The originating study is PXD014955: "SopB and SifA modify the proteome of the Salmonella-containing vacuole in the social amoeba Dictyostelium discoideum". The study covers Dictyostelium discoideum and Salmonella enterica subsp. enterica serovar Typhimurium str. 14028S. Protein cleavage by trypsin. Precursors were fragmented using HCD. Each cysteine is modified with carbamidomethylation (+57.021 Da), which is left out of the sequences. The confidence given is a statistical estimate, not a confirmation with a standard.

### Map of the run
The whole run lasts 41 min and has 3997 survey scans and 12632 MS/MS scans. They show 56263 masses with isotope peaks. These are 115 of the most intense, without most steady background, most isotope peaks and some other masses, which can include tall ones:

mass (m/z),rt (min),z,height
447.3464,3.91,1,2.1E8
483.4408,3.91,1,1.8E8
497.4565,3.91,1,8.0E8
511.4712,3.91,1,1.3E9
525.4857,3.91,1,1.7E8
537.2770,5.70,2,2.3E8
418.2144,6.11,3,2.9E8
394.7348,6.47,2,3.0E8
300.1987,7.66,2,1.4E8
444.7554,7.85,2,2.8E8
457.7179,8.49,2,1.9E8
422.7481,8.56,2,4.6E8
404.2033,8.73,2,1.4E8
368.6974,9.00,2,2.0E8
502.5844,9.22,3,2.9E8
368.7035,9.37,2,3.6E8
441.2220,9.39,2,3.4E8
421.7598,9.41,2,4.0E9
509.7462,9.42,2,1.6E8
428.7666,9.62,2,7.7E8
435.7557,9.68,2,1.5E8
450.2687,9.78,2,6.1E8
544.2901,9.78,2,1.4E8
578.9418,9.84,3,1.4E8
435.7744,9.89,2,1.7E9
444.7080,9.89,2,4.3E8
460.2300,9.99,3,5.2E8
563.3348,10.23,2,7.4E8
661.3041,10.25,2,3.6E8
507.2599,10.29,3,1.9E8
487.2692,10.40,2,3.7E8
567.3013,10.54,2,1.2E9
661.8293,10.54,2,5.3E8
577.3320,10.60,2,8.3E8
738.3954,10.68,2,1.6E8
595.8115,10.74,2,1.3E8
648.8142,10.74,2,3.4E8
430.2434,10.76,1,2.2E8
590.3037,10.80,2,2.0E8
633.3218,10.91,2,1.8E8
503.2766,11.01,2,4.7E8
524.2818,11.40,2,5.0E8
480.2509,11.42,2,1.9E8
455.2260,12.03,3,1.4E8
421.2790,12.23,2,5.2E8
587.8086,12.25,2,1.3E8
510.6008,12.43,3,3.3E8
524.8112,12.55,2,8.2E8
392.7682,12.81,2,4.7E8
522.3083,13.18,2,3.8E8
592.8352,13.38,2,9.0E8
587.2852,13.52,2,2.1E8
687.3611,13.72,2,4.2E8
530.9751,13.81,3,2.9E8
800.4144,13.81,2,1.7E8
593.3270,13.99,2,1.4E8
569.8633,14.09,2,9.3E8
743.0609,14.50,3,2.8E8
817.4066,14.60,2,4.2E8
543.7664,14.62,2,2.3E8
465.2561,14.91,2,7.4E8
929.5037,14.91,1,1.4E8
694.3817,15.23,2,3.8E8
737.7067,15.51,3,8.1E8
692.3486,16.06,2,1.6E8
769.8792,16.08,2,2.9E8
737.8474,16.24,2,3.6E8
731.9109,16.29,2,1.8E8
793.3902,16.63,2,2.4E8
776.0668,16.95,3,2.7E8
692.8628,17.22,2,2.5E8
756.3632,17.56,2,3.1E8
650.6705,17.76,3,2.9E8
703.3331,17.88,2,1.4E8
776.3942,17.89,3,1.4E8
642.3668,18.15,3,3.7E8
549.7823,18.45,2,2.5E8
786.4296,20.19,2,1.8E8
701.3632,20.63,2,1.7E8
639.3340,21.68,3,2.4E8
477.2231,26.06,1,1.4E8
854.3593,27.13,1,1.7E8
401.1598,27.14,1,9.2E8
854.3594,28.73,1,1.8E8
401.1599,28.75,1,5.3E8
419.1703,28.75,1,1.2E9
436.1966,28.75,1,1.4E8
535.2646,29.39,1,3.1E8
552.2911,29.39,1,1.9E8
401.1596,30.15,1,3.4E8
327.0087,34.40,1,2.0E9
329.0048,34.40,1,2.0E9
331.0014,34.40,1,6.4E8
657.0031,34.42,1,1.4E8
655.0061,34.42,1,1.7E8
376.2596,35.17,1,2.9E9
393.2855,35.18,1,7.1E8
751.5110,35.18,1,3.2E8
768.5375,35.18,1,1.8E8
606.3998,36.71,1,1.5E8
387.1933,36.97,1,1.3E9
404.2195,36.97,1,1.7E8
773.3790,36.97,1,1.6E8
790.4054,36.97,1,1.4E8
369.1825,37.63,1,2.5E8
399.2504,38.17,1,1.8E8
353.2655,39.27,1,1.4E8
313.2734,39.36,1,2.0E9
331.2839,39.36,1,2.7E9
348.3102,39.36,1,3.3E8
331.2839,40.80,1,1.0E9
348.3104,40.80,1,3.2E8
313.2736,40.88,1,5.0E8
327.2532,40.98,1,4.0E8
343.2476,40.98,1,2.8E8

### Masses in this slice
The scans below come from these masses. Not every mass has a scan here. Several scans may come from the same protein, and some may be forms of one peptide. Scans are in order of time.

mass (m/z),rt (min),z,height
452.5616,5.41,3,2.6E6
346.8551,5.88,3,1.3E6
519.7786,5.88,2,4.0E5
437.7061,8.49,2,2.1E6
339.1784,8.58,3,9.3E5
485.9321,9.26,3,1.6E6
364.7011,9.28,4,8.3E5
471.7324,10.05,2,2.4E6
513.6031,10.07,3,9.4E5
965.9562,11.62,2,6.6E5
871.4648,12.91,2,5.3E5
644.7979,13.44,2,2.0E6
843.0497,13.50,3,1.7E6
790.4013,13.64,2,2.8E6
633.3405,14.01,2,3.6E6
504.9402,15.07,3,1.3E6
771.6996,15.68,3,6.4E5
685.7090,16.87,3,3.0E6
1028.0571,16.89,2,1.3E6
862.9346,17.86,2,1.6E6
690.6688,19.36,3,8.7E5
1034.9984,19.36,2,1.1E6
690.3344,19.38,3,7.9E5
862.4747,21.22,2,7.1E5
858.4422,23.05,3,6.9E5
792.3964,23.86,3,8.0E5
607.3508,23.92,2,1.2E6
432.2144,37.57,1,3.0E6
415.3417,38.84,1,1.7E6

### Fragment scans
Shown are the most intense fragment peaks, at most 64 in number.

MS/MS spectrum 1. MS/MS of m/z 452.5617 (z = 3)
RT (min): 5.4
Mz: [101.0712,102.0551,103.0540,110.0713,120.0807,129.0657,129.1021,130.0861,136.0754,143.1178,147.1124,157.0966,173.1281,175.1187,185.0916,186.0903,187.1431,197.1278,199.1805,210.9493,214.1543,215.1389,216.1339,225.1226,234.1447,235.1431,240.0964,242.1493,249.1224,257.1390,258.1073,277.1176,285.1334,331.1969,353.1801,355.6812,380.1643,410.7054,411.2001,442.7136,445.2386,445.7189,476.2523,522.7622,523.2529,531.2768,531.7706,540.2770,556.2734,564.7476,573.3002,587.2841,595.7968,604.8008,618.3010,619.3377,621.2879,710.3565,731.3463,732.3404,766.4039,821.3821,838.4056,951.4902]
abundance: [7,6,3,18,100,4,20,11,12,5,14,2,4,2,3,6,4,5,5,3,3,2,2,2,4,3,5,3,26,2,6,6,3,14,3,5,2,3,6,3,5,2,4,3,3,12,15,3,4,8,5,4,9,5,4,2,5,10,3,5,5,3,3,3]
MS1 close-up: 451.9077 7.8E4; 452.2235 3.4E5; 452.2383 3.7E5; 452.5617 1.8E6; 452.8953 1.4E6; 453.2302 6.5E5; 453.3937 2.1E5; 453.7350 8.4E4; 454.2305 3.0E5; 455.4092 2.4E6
Candidate sequences:
* FEQLQHQNPSK: 99%
Protein: Probable 2-oxoadipate dehydrogenase complex component E1 homolog (odhA, Q54VG0)
Ions assigned: 101.0712 -> imm Q | 102.0551 -> imm E | 110.0713 -> imm H | 120.0807 -> imm F | 129.1021 -> y1-H2O | 130.0861 -> y1-NH3 | 147.1124 -> y1 | 157.0966 -> y3-H2O^2+ | 185.0916 -> int(PS) | 214.1543 -> int(QL-CO) | 216.1339 -> y2-H2O | 234.1447 -> y2 | 240.0964 -> int(EQ-H2O) | 242.1493 -> int(QL) | 249.1224 -> a2 | 258.1073 -> int(EQ) | 277.1176 -> b2 | 331.1969 -> y3 | 355.6812 -> y6^2+ | 380.1643 -> int(HQN) | 410.7054 -> y7-H2O^2+ | 411.2001 -> y7-NH3^2+ | 445.2386 -> y4 | 476.2523 -> y8^2+ | 531.2768 -> y9-H2O^2+ | 531.7706 -> y9-NH3^2+ | 540.2770 -> y9^2+ | 556.2734 -> y5-NH3 | 573.3002 -> y5 | 595.7968 -> y10-H2O^2+ | 604.8008 -> y10^2+ | 710.3565 -> y6 | 821.3821 -> y7-NH3 | 838.4056 -> y7 | 951.4902 -> y8

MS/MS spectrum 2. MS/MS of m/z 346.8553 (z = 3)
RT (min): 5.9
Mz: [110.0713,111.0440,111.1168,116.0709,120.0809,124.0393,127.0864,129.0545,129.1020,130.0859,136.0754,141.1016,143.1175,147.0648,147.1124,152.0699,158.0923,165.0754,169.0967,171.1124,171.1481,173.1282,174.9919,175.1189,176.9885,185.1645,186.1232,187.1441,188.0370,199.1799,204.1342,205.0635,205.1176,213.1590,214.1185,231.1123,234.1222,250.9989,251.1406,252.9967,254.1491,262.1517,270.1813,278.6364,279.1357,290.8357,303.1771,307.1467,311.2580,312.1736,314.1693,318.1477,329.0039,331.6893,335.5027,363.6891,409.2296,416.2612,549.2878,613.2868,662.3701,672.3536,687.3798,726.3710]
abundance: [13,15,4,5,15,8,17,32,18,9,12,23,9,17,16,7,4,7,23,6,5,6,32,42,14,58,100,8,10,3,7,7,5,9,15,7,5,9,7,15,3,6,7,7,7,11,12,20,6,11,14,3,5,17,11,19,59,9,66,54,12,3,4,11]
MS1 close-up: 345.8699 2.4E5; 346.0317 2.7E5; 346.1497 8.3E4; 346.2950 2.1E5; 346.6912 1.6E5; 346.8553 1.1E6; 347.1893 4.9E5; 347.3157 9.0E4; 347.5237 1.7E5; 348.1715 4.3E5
Candidate sequences:
* NVVIGM[+15.9949]PHR: 99%
Protein: Probable 2-oxoadipate dehydrogenase complex component E1 homolog (odhA, Q54VG0)
Ions assigned: 110.0713 -> imm H | 158.0923 -> y1-NH3 | 175.1189 -> y1 | 186.1232 -> a2 | 205.1176 -> y3^2+ | 214.1185 -> b2 | 270.1813 -> int(VIG) | 278.6364 -> y4^2+ | 307.1467 -> y5^2+ | 312.1736 -> y2 | 318.1477 -> int(IGM[+15.9949]) | 331.6893 -> y6-CH4SO^2+ | 363.6891 -> y6^2+ | 409.2296 -> y3 | 549.2878 -> y5-CH4SO | 613.2868 -> y5 | 662.3701 -> y6-CH4SO | 726.3710 -> y6

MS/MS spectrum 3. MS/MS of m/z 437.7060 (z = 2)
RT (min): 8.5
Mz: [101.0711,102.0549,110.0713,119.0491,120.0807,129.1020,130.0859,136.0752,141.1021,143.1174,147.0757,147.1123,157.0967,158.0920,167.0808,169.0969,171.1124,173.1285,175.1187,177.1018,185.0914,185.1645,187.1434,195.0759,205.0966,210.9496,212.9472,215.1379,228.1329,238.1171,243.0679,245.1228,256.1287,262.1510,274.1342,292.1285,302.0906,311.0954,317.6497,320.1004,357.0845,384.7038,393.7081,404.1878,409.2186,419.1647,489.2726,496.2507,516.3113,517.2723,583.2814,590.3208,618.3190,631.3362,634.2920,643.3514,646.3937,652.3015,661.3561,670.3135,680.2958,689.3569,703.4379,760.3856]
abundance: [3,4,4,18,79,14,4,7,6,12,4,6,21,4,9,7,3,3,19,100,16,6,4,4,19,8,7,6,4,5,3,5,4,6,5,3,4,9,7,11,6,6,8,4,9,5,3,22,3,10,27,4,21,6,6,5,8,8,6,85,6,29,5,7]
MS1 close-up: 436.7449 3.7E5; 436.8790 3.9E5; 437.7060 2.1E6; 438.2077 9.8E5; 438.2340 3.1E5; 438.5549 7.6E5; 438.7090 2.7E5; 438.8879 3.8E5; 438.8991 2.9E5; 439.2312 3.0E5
Candidate sequences:
* GFSSSFSR: 99%
Protein: Poly [ADP-ribose] polymerase (adprt1B, Q54X55)
Ions assigned: 120.0807 -> imm F | 158.0920 -> y1-NH3 | 175.1187 -> y1 | 177.1018 -> a2 | 205.0966 -> b2 | 245.1228 -> y2-NH3 | 262.1510 -> y2 | 292.1285 -> b3 | 409.2186 -> y3 | 496.2507 -> y4 | 583.2814 -> y5 | 652.3015 -> y6-H2O | 670.3135 -> y6

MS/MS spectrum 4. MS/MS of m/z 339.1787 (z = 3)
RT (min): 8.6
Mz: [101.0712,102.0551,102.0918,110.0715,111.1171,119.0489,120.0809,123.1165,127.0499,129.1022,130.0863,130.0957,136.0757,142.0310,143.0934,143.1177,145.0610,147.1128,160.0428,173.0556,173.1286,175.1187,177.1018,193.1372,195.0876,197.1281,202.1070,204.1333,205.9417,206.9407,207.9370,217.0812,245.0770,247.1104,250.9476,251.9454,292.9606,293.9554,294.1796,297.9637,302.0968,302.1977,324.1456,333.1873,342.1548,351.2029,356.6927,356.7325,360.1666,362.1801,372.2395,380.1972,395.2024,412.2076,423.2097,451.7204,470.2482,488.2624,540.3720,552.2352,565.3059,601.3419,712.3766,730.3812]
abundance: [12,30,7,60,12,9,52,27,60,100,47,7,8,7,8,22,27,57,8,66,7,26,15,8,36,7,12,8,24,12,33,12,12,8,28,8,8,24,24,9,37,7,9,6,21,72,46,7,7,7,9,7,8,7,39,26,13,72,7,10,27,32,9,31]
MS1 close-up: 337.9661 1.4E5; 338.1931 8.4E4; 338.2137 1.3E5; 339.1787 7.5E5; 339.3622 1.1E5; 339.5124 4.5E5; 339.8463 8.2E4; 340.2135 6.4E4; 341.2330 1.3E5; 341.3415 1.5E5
Candidate sequences:
* IGDEIHGFK: 99%
Protein: Presequence protease, mitochondrial (pitrm1, Q8MP58)
Ions assigned: 102.0551 -> imm E | 110.0715 -> imm H | 120.0809 -> imm F | 129.1022 -> y1-H2O | 130.0863 -> y1-NH3 | 143.1177 -> a2 | 145.0610 -> int(GD-CO) | 147.1128 -> y1 | 173.0556 -> int(GD) | 195.0876 -> int(HG) | 217.0812 -> int(DE-CO) | 245.0770 -> int(DE) | 294.1796 -> y2 | 302.0968 -> int(GDE) | 342.1548 -> int(HGF) | 351.2029 -> y3 | 356.6927 -> y6-H2O^2+ | 423.2097 -> y7^2+ | 451.7204 -> y8^2+ | 470.2482 -> y4-H2O | 488.2624 -> y4 | 601.3419 -> y5 | 712.3766 -> y6-H2O | 730.3812 -> y6

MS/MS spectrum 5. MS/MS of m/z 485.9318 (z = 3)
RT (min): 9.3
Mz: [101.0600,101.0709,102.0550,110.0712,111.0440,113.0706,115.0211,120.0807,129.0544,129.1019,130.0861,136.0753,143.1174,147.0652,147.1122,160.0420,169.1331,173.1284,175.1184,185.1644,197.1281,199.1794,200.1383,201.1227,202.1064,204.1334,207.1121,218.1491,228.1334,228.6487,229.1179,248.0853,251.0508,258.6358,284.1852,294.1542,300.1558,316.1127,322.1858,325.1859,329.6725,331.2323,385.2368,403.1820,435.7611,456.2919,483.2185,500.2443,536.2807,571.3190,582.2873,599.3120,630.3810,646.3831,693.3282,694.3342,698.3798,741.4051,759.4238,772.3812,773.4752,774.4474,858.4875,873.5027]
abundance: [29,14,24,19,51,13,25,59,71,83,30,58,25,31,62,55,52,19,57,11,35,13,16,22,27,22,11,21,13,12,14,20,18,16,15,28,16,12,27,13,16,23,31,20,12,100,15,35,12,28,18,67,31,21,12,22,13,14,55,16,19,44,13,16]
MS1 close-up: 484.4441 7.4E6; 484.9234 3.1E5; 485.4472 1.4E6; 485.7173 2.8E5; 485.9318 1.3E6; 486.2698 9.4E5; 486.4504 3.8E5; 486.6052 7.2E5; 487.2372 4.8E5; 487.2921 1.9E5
Candidate sequences:
* AHGHLAANIDPLAR: 99%
Protein: Probable 2-oxoadipate dehydrogenase complex component E1 homolog (odhA, Q54VG0)
Ions assigned: 110.0712 -> imm H | 175.1184 -> y1 | 228.6487 -> y4^2+ | 258.6358 -> b5^2+ | 294.1542 -> b6^2+ | 329.6725 -> b7^2+ | 403.1820 -> b4 | 456.2919 -> y4 | 571.3190 -> y5 | 772.3812 -> b8

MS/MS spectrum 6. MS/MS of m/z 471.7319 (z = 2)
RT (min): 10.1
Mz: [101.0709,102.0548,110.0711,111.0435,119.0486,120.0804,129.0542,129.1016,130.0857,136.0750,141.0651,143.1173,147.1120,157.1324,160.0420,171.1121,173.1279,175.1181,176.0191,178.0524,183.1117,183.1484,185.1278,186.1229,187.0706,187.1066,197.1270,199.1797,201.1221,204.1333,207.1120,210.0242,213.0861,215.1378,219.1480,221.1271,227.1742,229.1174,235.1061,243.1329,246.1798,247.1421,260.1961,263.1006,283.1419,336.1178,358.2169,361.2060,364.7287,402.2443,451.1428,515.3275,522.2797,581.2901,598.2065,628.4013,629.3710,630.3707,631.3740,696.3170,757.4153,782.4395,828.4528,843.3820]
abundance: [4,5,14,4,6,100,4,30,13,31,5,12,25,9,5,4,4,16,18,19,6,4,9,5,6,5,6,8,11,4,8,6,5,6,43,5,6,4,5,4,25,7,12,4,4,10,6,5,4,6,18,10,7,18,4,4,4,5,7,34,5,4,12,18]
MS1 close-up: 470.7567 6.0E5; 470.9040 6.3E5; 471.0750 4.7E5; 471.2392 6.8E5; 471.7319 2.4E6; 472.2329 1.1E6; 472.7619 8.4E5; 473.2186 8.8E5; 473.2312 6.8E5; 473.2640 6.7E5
Candidate sequences:
* VFDGYDVK: 99%
Protein: Poly [ADP-ribose] polymerase (adprt1B, Q54X55)
Ions assigned: 120.0804 -> imm F | 129.1016 -> y1-H2O | 130.0857 -> y1-NH3 | 136.0750 -> imm Y | 147.1120 -> y1 | 219.1480 -> a2 | 235.1061 -> int(FD-CO) | 246.1798 -> y2 | 247.1421 -> b2 | 263.1006 -> int(FD) | 336.1178 -> int(DGY) | 361.2060 -> y3 | 451.1428 -> int(DGYD) | 581.2901 -> y5 | 696.3170 -> y6 | 843.3820 -> y7

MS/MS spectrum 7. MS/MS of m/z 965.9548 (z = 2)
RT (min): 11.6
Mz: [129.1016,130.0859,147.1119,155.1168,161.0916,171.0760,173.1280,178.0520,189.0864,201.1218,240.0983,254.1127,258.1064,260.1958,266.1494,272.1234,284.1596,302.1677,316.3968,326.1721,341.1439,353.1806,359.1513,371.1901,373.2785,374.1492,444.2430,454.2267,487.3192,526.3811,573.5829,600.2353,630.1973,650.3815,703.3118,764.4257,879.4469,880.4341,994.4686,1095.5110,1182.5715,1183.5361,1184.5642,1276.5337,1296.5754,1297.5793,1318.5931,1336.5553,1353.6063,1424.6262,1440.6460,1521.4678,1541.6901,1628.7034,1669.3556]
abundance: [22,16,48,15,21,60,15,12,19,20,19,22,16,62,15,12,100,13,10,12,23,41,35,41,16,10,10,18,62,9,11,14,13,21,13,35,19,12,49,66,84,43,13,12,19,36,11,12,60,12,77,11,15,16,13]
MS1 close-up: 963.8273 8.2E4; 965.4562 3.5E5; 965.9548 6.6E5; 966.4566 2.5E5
Candidate sequences:
* LSTSTSGNSTDDNYNLLK at M+1: 99%
Protein: Poly [ADP-ribose] polymerase (adprt1B, Q54X55)
Ions assigned: 129.1016 -> y1-H2O | 130.0859 -> y1-NH3 | 147.1119 -> y1 | 161.0916 -> int(ST-CO) | 171.0760 -> int(ST-H2O) | 173.1280 -> a2 | 189.0864 -> int(ST) | 201.1218 -> b2 | 260.1958 -> y2 | 284.1596 -> b3-H2O | 302.1677 -> b3 | 371.1901 -> b4-H2O | 373.2785 -> y3 | 487.3192 -> y4 | 650.3815 -> y5 | 764.4257 -> y6 | 879.4469 -> y7 | 994.4686 -> y8 | 1095.5110 -> y9 | 1182.5715 -> y10 | 1296.5754 -> y11 | 1297.5793 -> y11 isotope | 1353.6063 -> y12 | 1440.6460 -> y13 | 1541.6901 -> y14 | 1628.7034 -> y15

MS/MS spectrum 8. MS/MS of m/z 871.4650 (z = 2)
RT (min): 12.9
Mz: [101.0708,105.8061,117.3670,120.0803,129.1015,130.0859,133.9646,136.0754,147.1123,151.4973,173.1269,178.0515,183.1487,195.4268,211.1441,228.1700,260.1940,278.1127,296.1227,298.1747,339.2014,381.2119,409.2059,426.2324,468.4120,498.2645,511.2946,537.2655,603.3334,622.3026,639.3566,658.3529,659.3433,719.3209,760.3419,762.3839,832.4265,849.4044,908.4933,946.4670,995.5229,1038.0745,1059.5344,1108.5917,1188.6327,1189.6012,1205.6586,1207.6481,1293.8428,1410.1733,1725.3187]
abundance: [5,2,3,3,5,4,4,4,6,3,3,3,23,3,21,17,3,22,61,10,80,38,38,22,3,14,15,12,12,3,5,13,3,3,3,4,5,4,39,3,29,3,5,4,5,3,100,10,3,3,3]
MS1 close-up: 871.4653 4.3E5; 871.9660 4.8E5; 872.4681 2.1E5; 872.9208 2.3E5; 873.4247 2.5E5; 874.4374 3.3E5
Candidate sequences:
* [-17.0265]-QSPLQPLSPTAQHNIK: 99%
Protein: Poly [ADP-ribose] polymerase (adprt1B, Q54X55)
Ions assigned: 101.0708 -> imm Q | 129.1015 -> y1-H2O | 130.0859 -> y1-NH3 | 147.1123 -> y1 | 183.1487 -> int(PL-CO) | 211.1441 -> int(PL) | 260.1940 -> y2 | 278.1127 -> b3-H2O | 296.1227 -> b3 | 298.1747 -> int(SPL) | 339.2014 -> int(PLQ) | 381.2119 -> a4 | 409.2059 -> b4 | 426.2324 -> int(SPLQ) | 498.2645 -> y9^2+ | 511.2946 -> y4 | 537.2655 -> b5 | 603.3334 -> y11^2+ | 639.3566 -> y5 | 658.3529 -> y12-H2O^2+ | 908.4933 -> y8 | 995.5229 -> y9 | 1188.6327 -> y11-NH3 | 1205.6586 -> y11

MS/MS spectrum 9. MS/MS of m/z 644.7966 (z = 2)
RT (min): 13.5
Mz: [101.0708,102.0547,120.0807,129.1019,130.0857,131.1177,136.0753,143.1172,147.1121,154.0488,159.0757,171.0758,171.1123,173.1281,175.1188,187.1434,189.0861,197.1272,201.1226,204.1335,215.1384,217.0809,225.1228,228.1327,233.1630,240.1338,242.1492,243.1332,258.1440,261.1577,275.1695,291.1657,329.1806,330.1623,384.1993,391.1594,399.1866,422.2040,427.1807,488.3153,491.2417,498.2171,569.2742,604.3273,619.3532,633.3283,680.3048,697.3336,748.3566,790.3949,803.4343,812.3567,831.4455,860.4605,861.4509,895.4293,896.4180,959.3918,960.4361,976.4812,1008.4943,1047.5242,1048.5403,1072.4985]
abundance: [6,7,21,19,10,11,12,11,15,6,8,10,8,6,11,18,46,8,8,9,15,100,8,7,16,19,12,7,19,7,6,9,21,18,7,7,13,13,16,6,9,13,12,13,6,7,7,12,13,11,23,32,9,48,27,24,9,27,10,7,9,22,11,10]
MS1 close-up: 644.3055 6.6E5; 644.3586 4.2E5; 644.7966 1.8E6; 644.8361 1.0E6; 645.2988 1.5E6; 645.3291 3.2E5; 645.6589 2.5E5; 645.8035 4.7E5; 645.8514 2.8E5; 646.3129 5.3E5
Candidate sequences:
* SEIFDQFM[+15.9949]QK: 99%
Protein: Probable 2-oxoadipate dehydrogenase complex component E1 homolog (odhA, Q54VG0)
Ions assigned: 101.0708 -> imm Q | 102.0547 -> imm E | 120.0807 -> imm F | 129.1019 -> y1-H2O | 130.0857 -> y1-NH3 | 147.1121 -> y1 | 189.0861 -> a2 | 217.0809 -> b2 | 258.1440 -> y2-NH3 | 275.1695 -> y2 | 330.1623 -> b3 | 391.1594 -> int(FDQ) | 422.2040 -> y3 | 569.2742 -> y4 | 633.3283 -> y5-CH4SO | 680.3048 -> y5-NH3 | 697.3336 -> y5 | 748.3566 -> y6-CH4SO | 812.3567 -> y6 | 895.4293 -> y7-CH4SO | 1072.4985 -> y8
Further peaks fit a co-eluting peptide: GSIAVGPSPFVTR (2+, m/z 644.36): 175.1188 -> y1 | 329.1806 -> b4 | 619.3532 -> y5 | 803.4343 -> y7 | 860.4605 -> y8

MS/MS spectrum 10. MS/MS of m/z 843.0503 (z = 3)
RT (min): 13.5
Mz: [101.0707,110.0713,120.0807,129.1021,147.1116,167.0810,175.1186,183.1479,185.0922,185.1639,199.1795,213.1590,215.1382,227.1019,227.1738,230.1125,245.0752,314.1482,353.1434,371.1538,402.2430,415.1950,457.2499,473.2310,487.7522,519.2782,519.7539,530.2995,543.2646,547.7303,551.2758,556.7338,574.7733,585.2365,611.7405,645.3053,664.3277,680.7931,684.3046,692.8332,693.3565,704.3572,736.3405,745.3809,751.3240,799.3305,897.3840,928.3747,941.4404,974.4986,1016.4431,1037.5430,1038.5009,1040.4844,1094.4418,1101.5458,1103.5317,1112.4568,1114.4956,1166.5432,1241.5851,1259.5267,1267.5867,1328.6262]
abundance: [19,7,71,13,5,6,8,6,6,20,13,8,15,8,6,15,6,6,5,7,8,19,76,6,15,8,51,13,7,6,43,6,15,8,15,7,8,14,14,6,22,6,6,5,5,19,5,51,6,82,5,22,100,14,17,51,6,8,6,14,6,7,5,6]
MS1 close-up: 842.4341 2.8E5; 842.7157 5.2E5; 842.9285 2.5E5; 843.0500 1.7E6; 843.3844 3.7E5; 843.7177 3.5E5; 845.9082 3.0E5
Candidate sequences:
* FGHNEVDEPSFTQPTM[+15.9949]YQNIR at M+1: 99%
Protein: Probable 2-oxoadipate dehydrogenase complex component E1 homolog (odhA, Q54VG0)
Ions assigned: 101.0707 -> imm Q | 110.0713 -> imm H | 120.0807 -> imm F | 167.0810 -> int(PS-H2O) | 175.1186 -> y1 | 185.0922 -> int(PS) | 227.1019 -> int(EP) | 230.1125 -> int(TQ) | 245.0752 -> int(DE) | 402.2430 -> y3 | 487.7522 -> y8-CH4SO^2+ | 519.7539 -> y8^2+ | 530.2995 -> y4 | 547.7303 -> b10-H2O^2+ | 556.7338 -> b10^2+ | 574.7733 -> y9-H2O^2+ | 585.2365 -> b5 | 680.7931 -> b12^2+ | 684.3046 -> b6 | 693.3565 -> y5 | 799.3305 -> b7 | 928.3747 -> b8 | 941.4404 -> y7 | 974.4986 -> y8-CH4SO | 1038.5009 -> y8 | 1094.4418 -> b10-H2O | 1112.4568 -> b10 | 1166.5432 -> y9 | 1259.5267 -> b11 | 1267.5867 -> y10

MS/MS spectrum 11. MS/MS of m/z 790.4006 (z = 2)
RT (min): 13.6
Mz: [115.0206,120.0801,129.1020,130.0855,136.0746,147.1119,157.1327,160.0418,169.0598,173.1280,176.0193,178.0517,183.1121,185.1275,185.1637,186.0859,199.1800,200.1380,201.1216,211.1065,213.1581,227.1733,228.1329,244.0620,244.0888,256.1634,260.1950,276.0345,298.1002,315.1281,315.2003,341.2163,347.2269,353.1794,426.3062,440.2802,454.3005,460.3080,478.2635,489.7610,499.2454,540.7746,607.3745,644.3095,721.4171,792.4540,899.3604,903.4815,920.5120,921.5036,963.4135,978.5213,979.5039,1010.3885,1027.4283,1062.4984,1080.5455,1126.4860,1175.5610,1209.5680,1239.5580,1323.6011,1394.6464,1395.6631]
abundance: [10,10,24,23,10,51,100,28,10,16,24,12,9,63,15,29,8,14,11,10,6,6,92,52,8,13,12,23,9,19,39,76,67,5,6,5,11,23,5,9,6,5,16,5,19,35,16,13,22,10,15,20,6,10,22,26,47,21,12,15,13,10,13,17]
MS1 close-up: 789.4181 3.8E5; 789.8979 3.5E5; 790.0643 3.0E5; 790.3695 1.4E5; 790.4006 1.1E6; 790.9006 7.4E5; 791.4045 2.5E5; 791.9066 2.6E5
Candidate sequences:
* LNLLVQM[+15.9949]CNYPAK: 99%
Protein: Probable 2-oxoadipate dehydrogenase complex component E1 homolog (odhA, Q54VG0)
Ions assigned: 129.1020 -> y1-H2O | 130.0855 -> y1-NH3 | 136.0746 -> imm Y | 147.1119 -> y1 | 200.1380 -> a2 | 201.1216 -> y2-NH3 | 211.1065 -> b2-NH3 | 228.1329 -> b2 | 315.2003 -> y3 | 341.2163 -> b3 | 426.3062 -> a4 | 454.3005 -> b4 | 478.2635 -> y4 | 1027.4283 -> y8 | 1062.4984 -> y9-CH4SO | 1126.4860 -> y9
Further peaks fit a co-eluting peptide: AIANECQANFISIK (2+, m/z 789.90): 185.1275 -> b2 | 256.1634 -> b3 | 260.1950 -> y2 | 347.2269 -> y3 | 460.3080 -> y4 | 499.2454 -> b5 | 607.3745 -> y5 | 721.4171 -> y6 | 792.4540 -> y7 | 920.5120 -> y8 | 1080.5455 -> y9

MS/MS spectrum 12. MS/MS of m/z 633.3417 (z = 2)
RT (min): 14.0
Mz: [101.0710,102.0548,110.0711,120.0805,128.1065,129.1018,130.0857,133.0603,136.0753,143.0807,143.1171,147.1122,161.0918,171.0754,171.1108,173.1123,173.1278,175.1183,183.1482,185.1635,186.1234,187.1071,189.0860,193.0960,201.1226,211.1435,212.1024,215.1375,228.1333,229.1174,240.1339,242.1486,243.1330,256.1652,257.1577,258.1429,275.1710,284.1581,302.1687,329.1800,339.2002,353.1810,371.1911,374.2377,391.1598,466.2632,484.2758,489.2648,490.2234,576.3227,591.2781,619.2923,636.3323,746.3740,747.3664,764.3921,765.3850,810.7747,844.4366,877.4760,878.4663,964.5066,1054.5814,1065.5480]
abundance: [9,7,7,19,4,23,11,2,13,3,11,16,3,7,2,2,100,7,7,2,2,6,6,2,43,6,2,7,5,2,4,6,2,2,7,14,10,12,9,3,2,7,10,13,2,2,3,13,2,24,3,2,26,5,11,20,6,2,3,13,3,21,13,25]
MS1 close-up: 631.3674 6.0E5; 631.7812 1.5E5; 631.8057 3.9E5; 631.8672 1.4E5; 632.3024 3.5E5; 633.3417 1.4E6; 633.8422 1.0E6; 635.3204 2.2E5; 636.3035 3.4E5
Candidate sequences:
* SLTSLQFDVQK: 99%
Protein: Poly [ADP-ribose] polymerase (adprt1B, Q54X55)
Ions assigned: 101.0710 -> imm Q | 120.0805 -> imm F | 129.1018 -> y1-H2O | 130.0857 -> y1-NH3 | 147.1122 -> y1 | 161.0918 -> int(TS-CO) | 171.0754 -> int(TS-H2O) | 173.1278 -> a2 | 189.0860 -> int(TS) | 201.1226 -> b2 | 215.1375 -> int(LT) | 228.1333 -> int(VQ) | 242.1486 -> int(LQ) | 257.1577 -> y2-H2O | 258.1429 -> y2-NH3 | 275.1710 -> y2 | 284.1581 -> b3-H2O | 302.1687 -> b3 | 329.1800 -> int(SLQ) | 371.1911 -> b4-H2O | 374.2377 -> y3 | 391.1598 -> int(QFD) | 484.2758 -> b5-H2O | 489.2648 -> y4 | 636.3323 -> y5 | 746.3740 -> y6-H2O | 747.3664 -> y6-NH3 | 764.3921 -> y6 | 877.4760 -> y7 | 964.5066 -> y8 | 1065.5480 -> y9

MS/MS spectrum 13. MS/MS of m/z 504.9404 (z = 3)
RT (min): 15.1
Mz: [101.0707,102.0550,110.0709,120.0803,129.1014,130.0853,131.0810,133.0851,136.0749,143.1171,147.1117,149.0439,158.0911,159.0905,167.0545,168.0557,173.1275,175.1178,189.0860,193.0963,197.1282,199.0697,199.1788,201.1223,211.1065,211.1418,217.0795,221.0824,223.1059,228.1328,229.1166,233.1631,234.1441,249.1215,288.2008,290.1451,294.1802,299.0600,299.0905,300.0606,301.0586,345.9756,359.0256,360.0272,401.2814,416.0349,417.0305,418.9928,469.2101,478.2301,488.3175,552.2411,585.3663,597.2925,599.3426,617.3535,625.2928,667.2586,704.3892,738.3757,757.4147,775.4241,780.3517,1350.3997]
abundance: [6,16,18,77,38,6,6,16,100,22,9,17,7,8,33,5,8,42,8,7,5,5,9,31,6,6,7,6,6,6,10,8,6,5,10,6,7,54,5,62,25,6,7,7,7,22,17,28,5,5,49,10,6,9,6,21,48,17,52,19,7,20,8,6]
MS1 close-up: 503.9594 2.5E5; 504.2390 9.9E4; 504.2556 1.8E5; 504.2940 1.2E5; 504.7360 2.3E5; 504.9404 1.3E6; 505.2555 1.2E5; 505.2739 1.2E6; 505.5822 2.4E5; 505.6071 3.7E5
Candidate sequences:
* KYDAFLASESILR: 99%
Protein: Large ribosomal subunit protein uL1 (rpl10a, Q86L05)
Ions assigned: 102.0550 -> imm E | 120.0803 -> imm F | 136.0749 -> imm Y | 158.0911 -> y1-NH3 | 173.1275 -> int(SI-CO) | 175.1178 -> y1 | 189.0860 -> int(SE-CO) | 199.0697 -> int(SE-H2O) | 201.1223 -> int(SI) | 217.0795 -> int(SE) | 288.2008 -> y2 | 401.2814 -> y3 | 478.2301 -> b4 | 488.3175 -> y4 | 599.3426 -> y5-H2O | 617.3535 -> y5 | 625.2928 -> b5 | 704.3892 -> y6 | 738.3757 -> b6 | 757.4147 -> y7-H2O | 775.4241 -> y7

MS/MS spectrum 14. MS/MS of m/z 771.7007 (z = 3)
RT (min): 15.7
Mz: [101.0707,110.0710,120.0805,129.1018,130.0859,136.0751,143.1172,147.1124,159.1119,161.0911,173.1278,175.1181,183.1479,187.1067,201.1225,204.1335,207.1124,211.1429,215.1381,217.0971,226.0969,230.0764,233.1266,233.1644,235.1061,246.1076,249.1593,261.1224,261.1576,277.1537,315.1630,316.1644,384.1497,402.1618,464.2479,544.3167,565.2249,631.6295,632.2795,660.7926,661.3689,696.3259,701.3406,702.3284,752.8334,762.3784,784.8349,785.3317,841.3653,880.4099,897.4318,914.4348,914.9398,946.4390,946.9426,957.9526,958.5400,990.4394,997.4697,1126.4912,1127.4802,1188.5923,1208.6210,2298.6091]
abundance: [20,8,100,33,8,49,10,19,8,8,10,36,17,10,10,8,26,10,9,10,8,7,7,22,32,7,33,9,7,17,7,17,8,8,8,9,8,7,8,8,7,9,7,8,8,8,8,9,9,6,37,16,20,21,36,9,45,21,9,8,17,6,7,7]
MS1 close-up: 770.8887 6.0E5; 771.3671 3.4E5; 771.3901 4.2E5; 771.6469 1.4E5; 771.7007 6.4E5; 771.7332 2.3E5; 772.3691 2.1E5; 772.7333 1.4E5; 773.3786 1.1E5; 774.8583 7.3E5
Candidate sequences:
* FSVSPLITM[+15.9949]GHSDLDYTQER at M+1: 90%
Protein: Presequence protease, mitochondrial (pitrm1, Q8MP58)
Ions assigned: 101.0707 -> imm Q | 110.0710 -> imm H | 120.0805 -> imm F | 136.0751 -> imm Y | 175.1181 -> y1 | 207.1124 -> a2 | 217.0971 -> b2-H2O | 235.1061 -> b2 | 316.1644 -> b3-H2O | 632.2795 -> y10^2+ | 660.7926 -> y11^2+ | 696.3259 -> y5 | 752.8334 -> y13-CH4SO^2+ | 784.8349 -> y13^2+ | 785.3317 -> y13^2+ isotope | 841.3653 -> y14^2+ | 914.4348 -> y16-CH4SO^2+ | 914.9398 -> y16-CH4SO^2+ isotope | 946.4390 -> y16^2+ | 946.9426 -> y16^2+ isotope | 1126.4912 -> y9

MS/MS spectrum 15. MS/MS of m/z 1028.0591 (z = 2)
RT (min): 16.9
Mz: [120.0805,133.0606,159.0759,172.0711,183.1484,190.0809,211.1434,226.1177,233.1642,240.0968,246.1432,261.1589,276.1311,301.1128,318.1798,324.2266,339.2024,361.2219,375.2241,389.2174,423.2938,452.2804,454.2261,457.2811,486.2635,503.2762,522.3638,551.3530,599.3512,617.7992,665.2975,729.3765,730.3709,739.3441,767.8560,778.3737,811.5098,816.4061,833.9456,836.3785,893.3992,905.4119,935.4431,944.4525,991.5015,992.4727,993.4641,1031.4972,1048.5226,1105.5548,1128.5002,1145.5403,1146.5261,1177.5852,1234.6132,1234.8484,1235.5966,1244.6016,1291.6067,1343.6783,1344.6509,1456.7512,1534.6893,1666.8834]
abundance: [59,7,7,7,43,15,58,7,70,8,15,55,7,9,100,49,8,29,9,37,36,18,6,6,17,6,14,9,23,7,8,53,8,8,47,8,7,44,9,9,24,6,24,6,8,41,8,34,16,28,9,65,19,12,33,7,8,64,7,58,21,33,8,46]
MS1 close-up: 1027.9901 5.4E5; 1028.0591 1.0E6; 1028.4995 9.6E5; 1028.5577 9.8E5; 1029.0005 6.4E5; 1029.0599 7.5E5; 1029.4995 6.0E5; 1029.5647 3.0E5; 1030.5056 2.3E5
Candidate sequences:
* FIGAPIIVVNSQSPEQVEK: 99%
Protein: Probable 2-oxoadipate dehydrogenase complex component E1 homolog (odhA, Q54VG0)
Ions assigned: 120.0805 -> imm F | 183.1484 -> int(PI-CO) | 211.1434 -> int(PI) | 226.1177 -> int(GAP) | 233.1642 -> a2 | 261.1589 -> b2 | 318.1798 -> b3 | 324.2266 -> int(PII) | 339.2024 -> int(IGAP) | 361.2219 -> a4 | 375.2241 -> y3 | 389.2174 -> b4 | 423.2938 -> int(PIIV) | 454.2261 -> int(PEQV) | 486.2635 -> b5 | 503.2762 -> y4 | 522.3638 -> int(PIIVV) | 599.3512 -> b6 | 729.3765 -> y6 | 811.5098 -> b8 | 816.4061 -> y7 | 833.9456 -> y15^2+ | 944.4525 -> y8 | 1031.4972 -> y9 | 1128.5002 -> y10-NH3 | 1145.5403 -> y10 | 1244.6016 -> y11 | 1343.6783 -> y12 | 1456.7512 -> y13 | 1666.8834 -> y15

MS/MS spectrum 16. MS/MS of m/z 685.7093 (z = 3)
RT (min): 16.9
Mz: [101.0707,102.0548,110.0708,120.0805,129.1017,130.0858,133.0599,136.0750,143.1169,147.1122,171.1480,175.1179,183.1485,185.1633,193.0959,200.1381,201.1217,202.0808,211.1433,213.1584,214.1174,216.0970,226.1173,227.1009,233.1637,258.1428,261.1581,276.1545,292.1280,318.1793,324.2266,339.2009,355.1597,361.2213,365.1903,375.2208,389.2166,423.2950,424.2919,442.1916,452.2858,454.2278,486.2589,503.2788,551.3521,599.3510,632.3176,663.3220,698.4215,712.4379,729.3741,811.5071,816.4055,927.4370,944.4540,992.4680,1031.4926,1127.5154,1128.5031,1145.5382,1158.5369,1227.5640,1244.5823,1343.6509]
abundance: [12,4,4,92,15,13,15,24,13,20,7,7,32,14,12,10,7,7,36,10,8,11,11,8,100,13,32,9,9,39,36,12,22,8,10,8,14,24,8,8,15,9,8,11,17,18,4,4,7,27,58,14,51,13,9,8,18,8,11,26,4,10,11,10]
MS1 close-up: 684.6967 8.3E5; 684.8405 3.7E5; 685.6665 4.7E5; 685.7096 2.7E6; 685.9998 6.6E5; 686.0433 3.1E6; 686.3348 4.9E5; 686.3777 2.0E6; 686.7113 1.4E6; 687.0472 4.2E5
Same neutral mass as scan 15, in a different charge state and at about the same time. The peaks in common include scan 15's b8, y3, y4, y6, y7, y8, y9 and y10.
Candidate sequences:
* FIGAPIIVVNSQSPEQVEK: 99%
Protein: Probable 2-oxoadipate dehydrogenase complex component E1 homolog (odhA, Q54VG0)
Ions assigned: 101.0707 -> imm Q | 102.0548 -> imm E | 120.0805 -> imm F | 129.1017 -> y1-H2O | 130.0858 -> y1-NH3 | 147.1122 -> y1 | 183.1485 -> int(PI-CO) | 185.1633 -> int(IV-CO) | 202.0808 -> int(NS) | 211.1433 -> int(PI) | 213.1584 -> int(IV) | 214.1174 -> int(VN) | 216.0970 -> int(SQ) | 226.1173 -> int(GAP) | 227.1009 -> int(PE) | 233.1637 -> a2 | 258.1428 -> y2-H2O | 261.1581 -> b2 | 276.1545 -> y2 | 318.1793 -> b3 | 324.2266 -> int(PII) | 339.2009 -> int(IGAP) | 355.1597 -> int(PEQ) | 361.2213 -> a4 | 365.1903 -> y6^2+ | 375.2208 -> y3 | 389.2166 -> b4 | 423.2950 -> int(PIIV) | 442.1916 -> int(QSPE) | 454.2278 -> int(PEQV) | 486.2589 -> y4-NH3 | 503.2788 -> y4 | 599.3510 -> b6 | 632.3176 -> y5 | 712.4379 -> b7 | 729.3741 -> y6 | 811.5071 -> b8 | 816.4055 -> y7 | 927.4370 -> y8-NH3 | 944.4540 -> y8 | 1031.4926 -> y9 | 1127.5154 -> y10-H2O | 1128.5031 -> y10-NH3 | 1145.5382 -> y10

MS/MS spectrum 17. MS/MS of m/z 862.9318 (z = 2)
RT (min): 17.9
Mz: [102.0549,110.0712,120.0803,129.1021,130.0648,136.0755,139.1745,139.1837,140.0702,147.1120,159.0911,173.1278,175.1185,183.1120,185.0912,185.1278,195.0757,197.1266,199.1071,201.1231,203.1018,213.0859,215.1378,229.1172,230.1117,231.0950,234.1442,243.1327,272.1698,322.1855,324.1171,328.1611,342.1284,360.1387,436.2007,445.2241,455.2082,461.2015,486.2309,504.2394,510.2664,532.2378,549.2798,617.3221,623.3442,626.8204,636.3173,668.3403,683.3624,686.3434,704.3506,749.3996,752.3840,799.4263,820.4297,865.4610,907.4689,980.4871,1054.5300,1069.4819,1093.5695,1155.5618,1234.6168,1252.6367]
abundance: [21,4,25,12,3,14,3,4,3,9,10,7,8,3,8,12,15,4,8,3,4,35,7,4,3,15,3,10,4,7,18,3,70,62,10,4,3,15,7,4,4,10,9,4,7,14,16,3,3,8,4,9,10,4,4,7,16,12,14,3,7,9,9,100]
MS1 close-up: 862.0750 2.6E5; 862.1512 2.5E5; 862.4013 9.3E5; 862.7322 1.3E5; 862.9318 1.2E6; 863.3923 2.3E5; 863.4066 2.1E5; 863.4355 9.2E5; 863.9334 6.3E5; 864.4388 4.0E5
Candidate sequences:
* ETEIPTFSALSISDSK: 99%
Protein: Poly [ADP-ribose] polymerase (adprt1B, Q54X55)
Ions assigned: 102.0549 -> a1 | 120.0803 -> imm F | 129.1021 -> y1-H2O | 147.1120 -> y1 | 173.1278 -> int(LS-CO) | 183.1120 -> int(LS-H2O) | 185.1278 -> int(AL) | 199.1071 -> int(PT) | 201.1231 -> int(LS) | 203.1018 -> a2 | 213.0859 -> b2-H2O | 215.1378 -> int(EI-CO) | 231.0950 -> b2 | 234.1442 -> y2 | 243.1327 -> int(EI) | 342.1284 -> b3-H2O | 360.1387 -> b3 | 436.2007 -> y4 | 455.2082 -> b4-H2O | 504.2394 -> int(PTFSA) | 549.2798 -> y5 | 617.3221 -> int(PTFSAL) | 626.8204 -> y12^2+ | 636.3173 -> y6 | 683.3624 -> y13^2+ | 749.3996 -> y7 | 820.4297 -> y8 | 907.4689 -> y9 | 1054.5300 -> y10 | 1234.6168 -> y12-H2O | 1252.6367 -> y12

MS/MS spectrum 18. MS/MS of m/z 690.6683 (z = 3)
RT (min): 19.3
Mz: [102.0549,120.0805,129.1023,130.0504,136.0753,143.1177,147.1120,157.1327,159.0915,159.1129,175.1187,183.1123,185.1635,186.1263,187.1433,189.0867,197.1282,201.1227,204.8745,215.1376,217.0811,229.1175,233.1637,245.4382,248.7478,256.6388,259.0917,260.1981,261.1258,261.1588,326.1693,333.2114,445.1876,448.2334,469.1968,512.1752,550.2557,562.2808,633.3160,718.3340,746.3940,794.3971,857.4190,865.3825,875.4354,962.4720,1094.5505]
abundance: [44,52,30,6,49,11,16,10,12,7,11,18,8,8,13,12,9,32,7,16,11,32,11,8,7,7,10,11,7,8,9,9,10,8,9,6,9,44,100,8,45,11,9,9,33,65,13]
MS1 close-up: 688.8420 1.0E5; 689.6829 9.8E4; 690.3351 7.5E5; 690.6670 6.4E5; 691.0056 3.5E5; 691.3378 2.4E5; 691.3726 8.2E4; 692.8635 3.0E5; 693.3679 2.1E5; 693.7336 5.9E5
Candidate sequences:
* LDTGYSVEELSEIANDSVK at M+1: 99%
Protein: Probable 2-oxoadipate dehydrogenase complex component E1 homolog (odhA, Q54VG0)
Ions assigned: 102.0549 -> imm E | 129.1023 -> y1-H2O | 136.0753 -> imm Y | 147.1120 -> y1 | 189.0867 -> int(DT-CO) | 201.1227 -> a2 | 217.0811 -> int(DT) | 229.1175 -> b2 | 259.0917 -> int(EE) | 333.2114 -> y3 | 445.1876 -> int(SVEE) | 448.2334 -> y4 | 550.2557 -> b5 | 562.2808 -> y5 | 633.3160 -> y6 | 718.3340 -> b7-H2O | 746.3940 -> y7 | 857.4190 -> y8-H2O | 865.3825 -> b8 | 875.4354 -> y8 | 962.4720 -> y9

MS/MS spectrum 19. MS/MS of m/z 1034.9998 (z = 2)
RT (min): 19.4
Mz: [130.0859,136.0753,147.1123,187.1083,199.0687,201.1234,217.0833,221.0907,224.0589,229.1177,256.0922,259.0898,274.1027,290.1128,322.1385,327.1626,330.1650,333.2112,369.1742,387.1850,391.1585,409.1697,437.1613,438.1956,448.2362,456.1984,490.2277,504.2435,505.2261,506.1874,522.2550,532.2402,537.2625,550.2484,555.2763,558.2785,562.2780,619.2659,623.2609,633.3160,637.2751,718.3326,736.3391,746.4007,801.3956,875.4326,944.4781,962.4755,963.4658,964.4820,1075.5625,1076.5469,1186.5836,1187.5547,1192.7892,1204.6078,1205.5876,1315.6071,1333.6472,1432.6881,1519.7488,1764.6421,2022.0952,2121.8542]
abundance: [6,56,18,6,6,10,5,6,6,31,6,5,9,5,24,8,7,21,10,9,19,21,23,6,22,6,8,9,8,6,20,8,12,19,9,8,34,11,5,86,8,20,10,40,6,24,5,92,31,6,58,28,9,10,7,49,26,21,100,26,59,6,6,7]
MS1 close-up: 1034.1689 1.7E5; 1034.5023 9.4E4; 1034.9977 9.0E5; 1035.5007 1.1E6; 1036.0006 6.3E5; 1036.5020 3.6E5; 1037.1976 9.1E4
Candidate sequences:
* LDTGYSVEELSEIANDSVK: 99%
Protein: Probable 2-oxoadipate dehydrogenase complex component E1 homolog (odhA, Q54VG0)
Ions assigned: 130.0859 -> y1-NH3 | 136.0753 -> imm Y | 147.1123 -> y1 | 187.1083 -> int(SV) | 201.1234 -> a2 | 221.0907 -> int(GY) | 229.1177 -> b2 | 256.0922 -> int(DTG-H2O) | 259.0898 -> int(EE) | 274.1027 -> int(DTG) | 322.1385 -> int(TGY) | 330.1650 -> b3 | 333.2112 -> y3 | 369.1742 -> b4-H2O | 387.1850 -> b4 | 409.1697 -> int(TGYS) | 437.1613 -> int(DTGY) | 448.2362 -> y4 | 522.2550 -> a5 | 532.2402 -> b5-H2O | 550.2484 -> b5 | 562.2780 -> y5 | 619.2659 -> b6-H2O | 633.3160 -> y6 | 637.2751 -> b6 | 718.3326 -> b7-H2O | 736.3391 -> b7 | 746.4007 -> y7 | 875.4326 -> y8 | 944.4781 -> y9-H2O | 962.4755 -> y9 | 1075.5625 -> y10 | 1186.5836 -> y11-H2O | 1204.6078 -> y11 | 1333.6472 -> y12 | 1432.6881 -> y13 | 1519.7488 -> y14

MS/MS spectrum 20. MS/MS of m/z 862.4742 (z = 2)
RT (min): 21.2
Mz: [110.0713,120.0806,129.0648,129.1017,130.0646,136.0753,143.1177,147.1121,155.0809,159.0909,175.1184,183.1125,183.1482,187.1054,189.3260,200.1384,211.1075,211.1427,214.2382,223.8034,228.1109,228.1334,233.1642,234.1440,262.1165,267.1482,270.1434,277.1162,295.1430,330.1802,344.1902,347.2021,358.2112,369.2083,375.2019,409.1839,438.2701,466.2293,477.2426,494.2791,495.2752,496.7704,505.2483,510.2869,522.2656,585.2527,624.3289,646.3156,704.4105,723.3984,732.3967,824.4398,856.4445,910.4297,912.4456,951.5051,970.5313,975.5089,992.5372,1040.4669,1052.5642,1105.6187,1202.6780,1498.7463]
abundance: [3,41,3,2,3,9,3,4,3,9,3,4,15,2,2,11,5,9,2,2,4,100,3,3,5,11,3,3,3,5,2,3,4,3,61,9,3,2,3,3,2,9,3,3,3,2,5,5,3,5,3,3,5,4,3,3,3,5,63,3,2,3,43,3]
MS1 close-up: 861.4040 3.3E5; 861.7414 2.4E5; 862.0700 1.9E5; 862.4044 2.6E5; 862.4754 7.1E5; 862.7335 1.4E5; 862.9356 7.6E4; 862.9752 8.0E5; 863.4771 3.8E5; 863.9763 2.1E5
Candidate sequences:
* LNFFPIPATVNYISK: 99%
Protein: Presequence protease, mitochondrial (pitrm1, Q8MP58)
Ions assigned: 120.0806 -> imm F | 129.1017 -> y1-H2O | 136.0753 -> imm Y | 147.1121 -> y1 | 183.1482 -> int(PI-CO) | 200.1384 -> a2 | 211.1075 -> b2-NH3 | 211.1427 -> int(PI) | 228.1334 -> b2 | 234.1440 -> y2 | 262.1165 -> int(NF) | 267.1482 -> int(FF-CO) | 270.1434 -> int(PAT) | 295.1430 -> int(FF) | 347.2021 -> a3 | 358.2112 -> int(FPI) | 369.2083 -> int(PATV) | 375.2019 -> b3 | 409.1839 -> int(NFF) | 496.7704 -> y9^2+ | 505.2483 -> b4-NH3 | 510.2869 -> y4 | 522.2656 -> b4 | 624.3289 -> y5 | 646.3156 -> int(PATVNY) | 704.4105 -> a6 | 723.3984 -> y6 | 732.3967 -> b6 | 824.4398 -> y7 | 975.5089 -> y9-NH3 | 992.5372 -> y9 | 1105.6187 -> y10 | 1202.6780 -> y11

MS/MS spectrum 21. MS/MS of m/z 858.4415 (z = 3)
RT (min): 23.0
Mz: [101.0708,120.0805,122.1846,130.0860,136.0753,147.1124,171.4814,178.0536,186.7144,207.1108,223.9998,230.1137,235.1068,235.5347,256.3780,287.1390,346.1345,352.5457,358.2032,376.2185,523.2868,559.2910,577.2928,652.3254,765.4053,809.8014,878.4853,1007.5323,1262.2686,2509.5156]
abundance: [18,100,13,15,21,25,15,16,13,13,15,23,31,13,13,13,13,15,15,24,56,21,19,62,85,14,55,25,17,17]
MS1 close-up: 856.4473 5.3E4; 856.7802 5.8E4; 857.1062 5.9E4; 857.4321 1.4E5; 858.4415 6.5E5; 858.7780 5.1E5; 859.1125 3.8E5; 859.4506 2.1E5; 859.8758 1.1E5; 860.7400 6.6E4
Candidate sequences:
* YATQIISQGIFSEQELLEFTQK: 90%
Protein: Probable 2-oxoadipate dehydrogenase complex component E1 homolog (odhA, Q54VG0)
Ions assigned: 101.0708 -> imm Q | 120.0805 -> imm F | 130.0860 -> y1-NH3 | 136.0753 -> imm Y | 147.1124 -> y1 | 207.1108 -> a2 | 230.1137 -> int(TQ) | 235.1068 -> b2 | 358.2032 -> y3-H2O | 376.2185 -> y3 | 523.2868 -> y4 | 559.2910 -> b5-H2O | 577.2928 -> b5 | 652.3254 -> y5 | 765.4053 -> y6 | 878.4853 -> y7 | 1007.5323 -> y8

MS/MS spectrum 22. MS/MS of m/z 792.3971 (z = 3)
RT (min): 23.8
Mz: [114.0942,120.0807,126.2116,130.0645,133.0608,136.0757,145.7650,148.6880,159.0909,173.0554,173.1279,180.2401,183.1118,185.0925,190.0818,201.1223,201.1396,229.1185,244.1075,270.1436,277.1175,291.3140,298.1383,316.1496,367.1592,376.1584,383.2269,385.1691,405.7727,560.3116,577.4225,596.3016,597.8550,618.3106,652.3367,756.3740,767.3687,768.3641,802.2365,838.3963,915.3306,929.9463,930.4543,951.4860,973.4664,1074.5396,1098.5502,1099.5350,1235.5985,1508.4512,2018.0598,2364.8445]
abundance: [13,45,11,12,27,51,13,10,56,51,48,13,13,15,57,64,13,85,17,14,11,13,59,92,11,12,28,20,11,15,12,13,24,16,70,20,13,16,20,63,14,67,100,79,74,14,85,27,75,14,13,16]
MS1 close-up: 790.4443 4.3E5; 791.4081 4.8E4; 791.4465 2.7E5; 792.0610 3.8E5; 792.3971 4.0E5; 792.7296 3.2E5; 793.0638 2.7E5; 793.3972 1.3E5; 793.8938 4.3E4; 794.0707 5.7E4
Candidate sequences:
* LDSLSPSYYLHFLADGLSYGR at M+1: 99%
Protein: Poly [ADP-ribose] polymerase (adprt1B, Q54X55)
Ions assigned: 120.0807 -> imm F | 136.0757 -> imm Y | 173.0554 -> int(DG) | 185.0925 -> int(SP) | 201.1223 -> a2 | 229.1185 -> b2 | 298.1383 -> b3-H2O | 316.1496 -> b3 | 618.3106 -> y11^2+ | 652.3367 -> y6 | 756.3740 -> y13^2+ | 767.3687 -> y7 | 838.3963 -> y8 | 929.9463 -> y16^2+ | 930.4543 -> y16^2+ isotope | 951.4860 -> y9 | 973.4664 -> y17^2+ | 1098.5502 -> y10 | 1235.5985 -> y11

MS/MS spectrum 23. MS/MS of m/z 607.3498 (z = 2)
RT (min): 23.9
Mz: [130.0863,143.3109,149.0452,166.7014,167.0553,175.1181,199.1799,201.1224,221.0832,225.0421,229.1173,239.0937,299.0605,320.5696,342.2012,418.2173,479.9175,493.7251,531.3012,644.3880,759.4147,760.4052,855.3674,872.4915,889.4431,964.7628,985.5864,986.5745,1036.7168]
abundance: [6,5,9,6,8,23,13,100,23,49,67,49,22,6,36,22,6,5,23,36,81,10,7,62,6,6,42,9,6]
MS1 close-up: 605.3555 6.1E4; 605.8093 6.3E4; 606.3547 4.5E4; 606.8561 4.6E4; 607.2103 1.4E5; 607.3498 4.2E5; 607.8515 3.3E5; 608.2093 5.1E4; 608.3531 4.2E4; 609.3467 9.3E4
Candidate sequences:
* DIIIDLIGWR: 99%
Protein: Probable 2-oxoadipate dehydrogenase complex component E1 homolog (odhA, Q54VG0)
Ions assigned: 175.1181 -> y1 | 201.1224 -> a2 | 229.1173 -> b2 | 342.2012 -> b3 | 418.2173 -> y3 | 531.3012 -> y4 | 644.3880 -> y5 | 759.4147 -> y6 | 872.4915 -> y7 | 985.5864 -> y8

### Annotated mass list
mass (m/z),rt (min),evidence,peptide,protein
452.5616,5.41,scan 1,FEQLQHQNPSK,odhA
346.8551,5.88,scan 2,NVVIGM[+15.9949]PHR,odhA
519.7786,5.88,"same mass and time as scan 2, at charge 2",NVVIGM[+15.9949]PHR,odhA
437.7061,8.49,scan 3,GFSSSFSR,adprt1B
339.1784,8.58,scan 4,IGDEIHGFK,pitrm1
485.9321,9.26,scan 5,AHGHLAANIDPLAR,odhA
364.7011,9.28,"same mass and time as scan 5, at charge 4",AHGHLAANIDPLAR,odhA
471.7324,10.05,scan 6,VFDGYDVK,adprt1B
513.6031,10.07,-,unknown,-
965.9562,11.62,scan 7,LSTSTSGNSTDDNYNLLK at M+1,adprt1B
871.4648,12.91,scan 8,[-17.0265]-QSPLQPLSPTAQHNIK,adprt1B
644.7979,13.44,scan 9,SEIFDQFM[+15.9949]QK,odhA
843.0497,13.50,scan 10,FGHNEVDEPSFTQPTM[+15.9949]YQNIR at M+1,odhA
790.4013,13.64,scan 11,LNLLVQM[+15.9949]CNYPAK,odhA
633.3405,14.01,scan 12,SLTSLQFDVQK,adprt1B
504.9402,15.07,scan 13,KYDAFLASESILR,rpl10a
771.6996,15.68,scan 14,FSVSPLITM[+15.9949]GHSDLDYTQER at M+1,pitrm1
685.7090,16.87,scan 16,FIGAPIIVVNSQSPEQVEK,odhA
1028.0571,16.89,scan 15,FIGAPIIVVNSQSPEQVEK,odhA
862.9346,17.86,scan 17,ETEIPTFSALSISDSK,adprt1B
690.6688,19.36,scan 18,LDTGYSVEELSEIANDSVK at M+1,odhA
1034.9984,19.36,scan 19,LDTGYSVEELSEIANDSVK,odhA
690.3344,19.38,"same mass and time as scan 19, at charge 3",LDTGYSVEELSEIANDSVK,odhA
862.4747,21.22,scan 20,LNFFPIPATVNYISK,pitrm1
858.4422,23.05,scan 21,YATQIISQGIFSEQELLEFTQK,odhA
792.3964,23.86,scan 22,LDSLSPSYYLHFLADGLSYGR at M+1,adprt1B
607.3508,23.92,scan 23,DIIIDLIGWR,odhA
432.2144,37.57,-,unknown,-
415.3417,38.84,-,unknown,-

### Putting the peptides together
- Scans 1, 2, 5, 9, 10, 11, 15, 16, 18, 19, 21 and 23: 10 peptides of Probable 2-oxoadipate dehydrogenase complex component E1 homolog (odhA, Q54VG0). These scans cover residues 45-58, 129-139, 152-161, 195-203, 206-218, 360-378, 393-402, 404-424, 433-454 and 498-516 of its 900 residues.
- Scans 3, 6, 7, 8, 12, 17 and 22: 7 peptides of Poly [ADP-ribose] polymerase (adprt1B, Q54X55). These scans cover residues 48-55, 138-158, 181-188, 241-256, 456-466, 497-512 and 569-586 of its 804 residues.
- Scans 4, 14 and 20: 3 peptides of Presequence protease, mitochondrial (pitrm1, Q8MP58). These scans cover residues 94-102, 702-721 and 884-898 of its 1066 residues.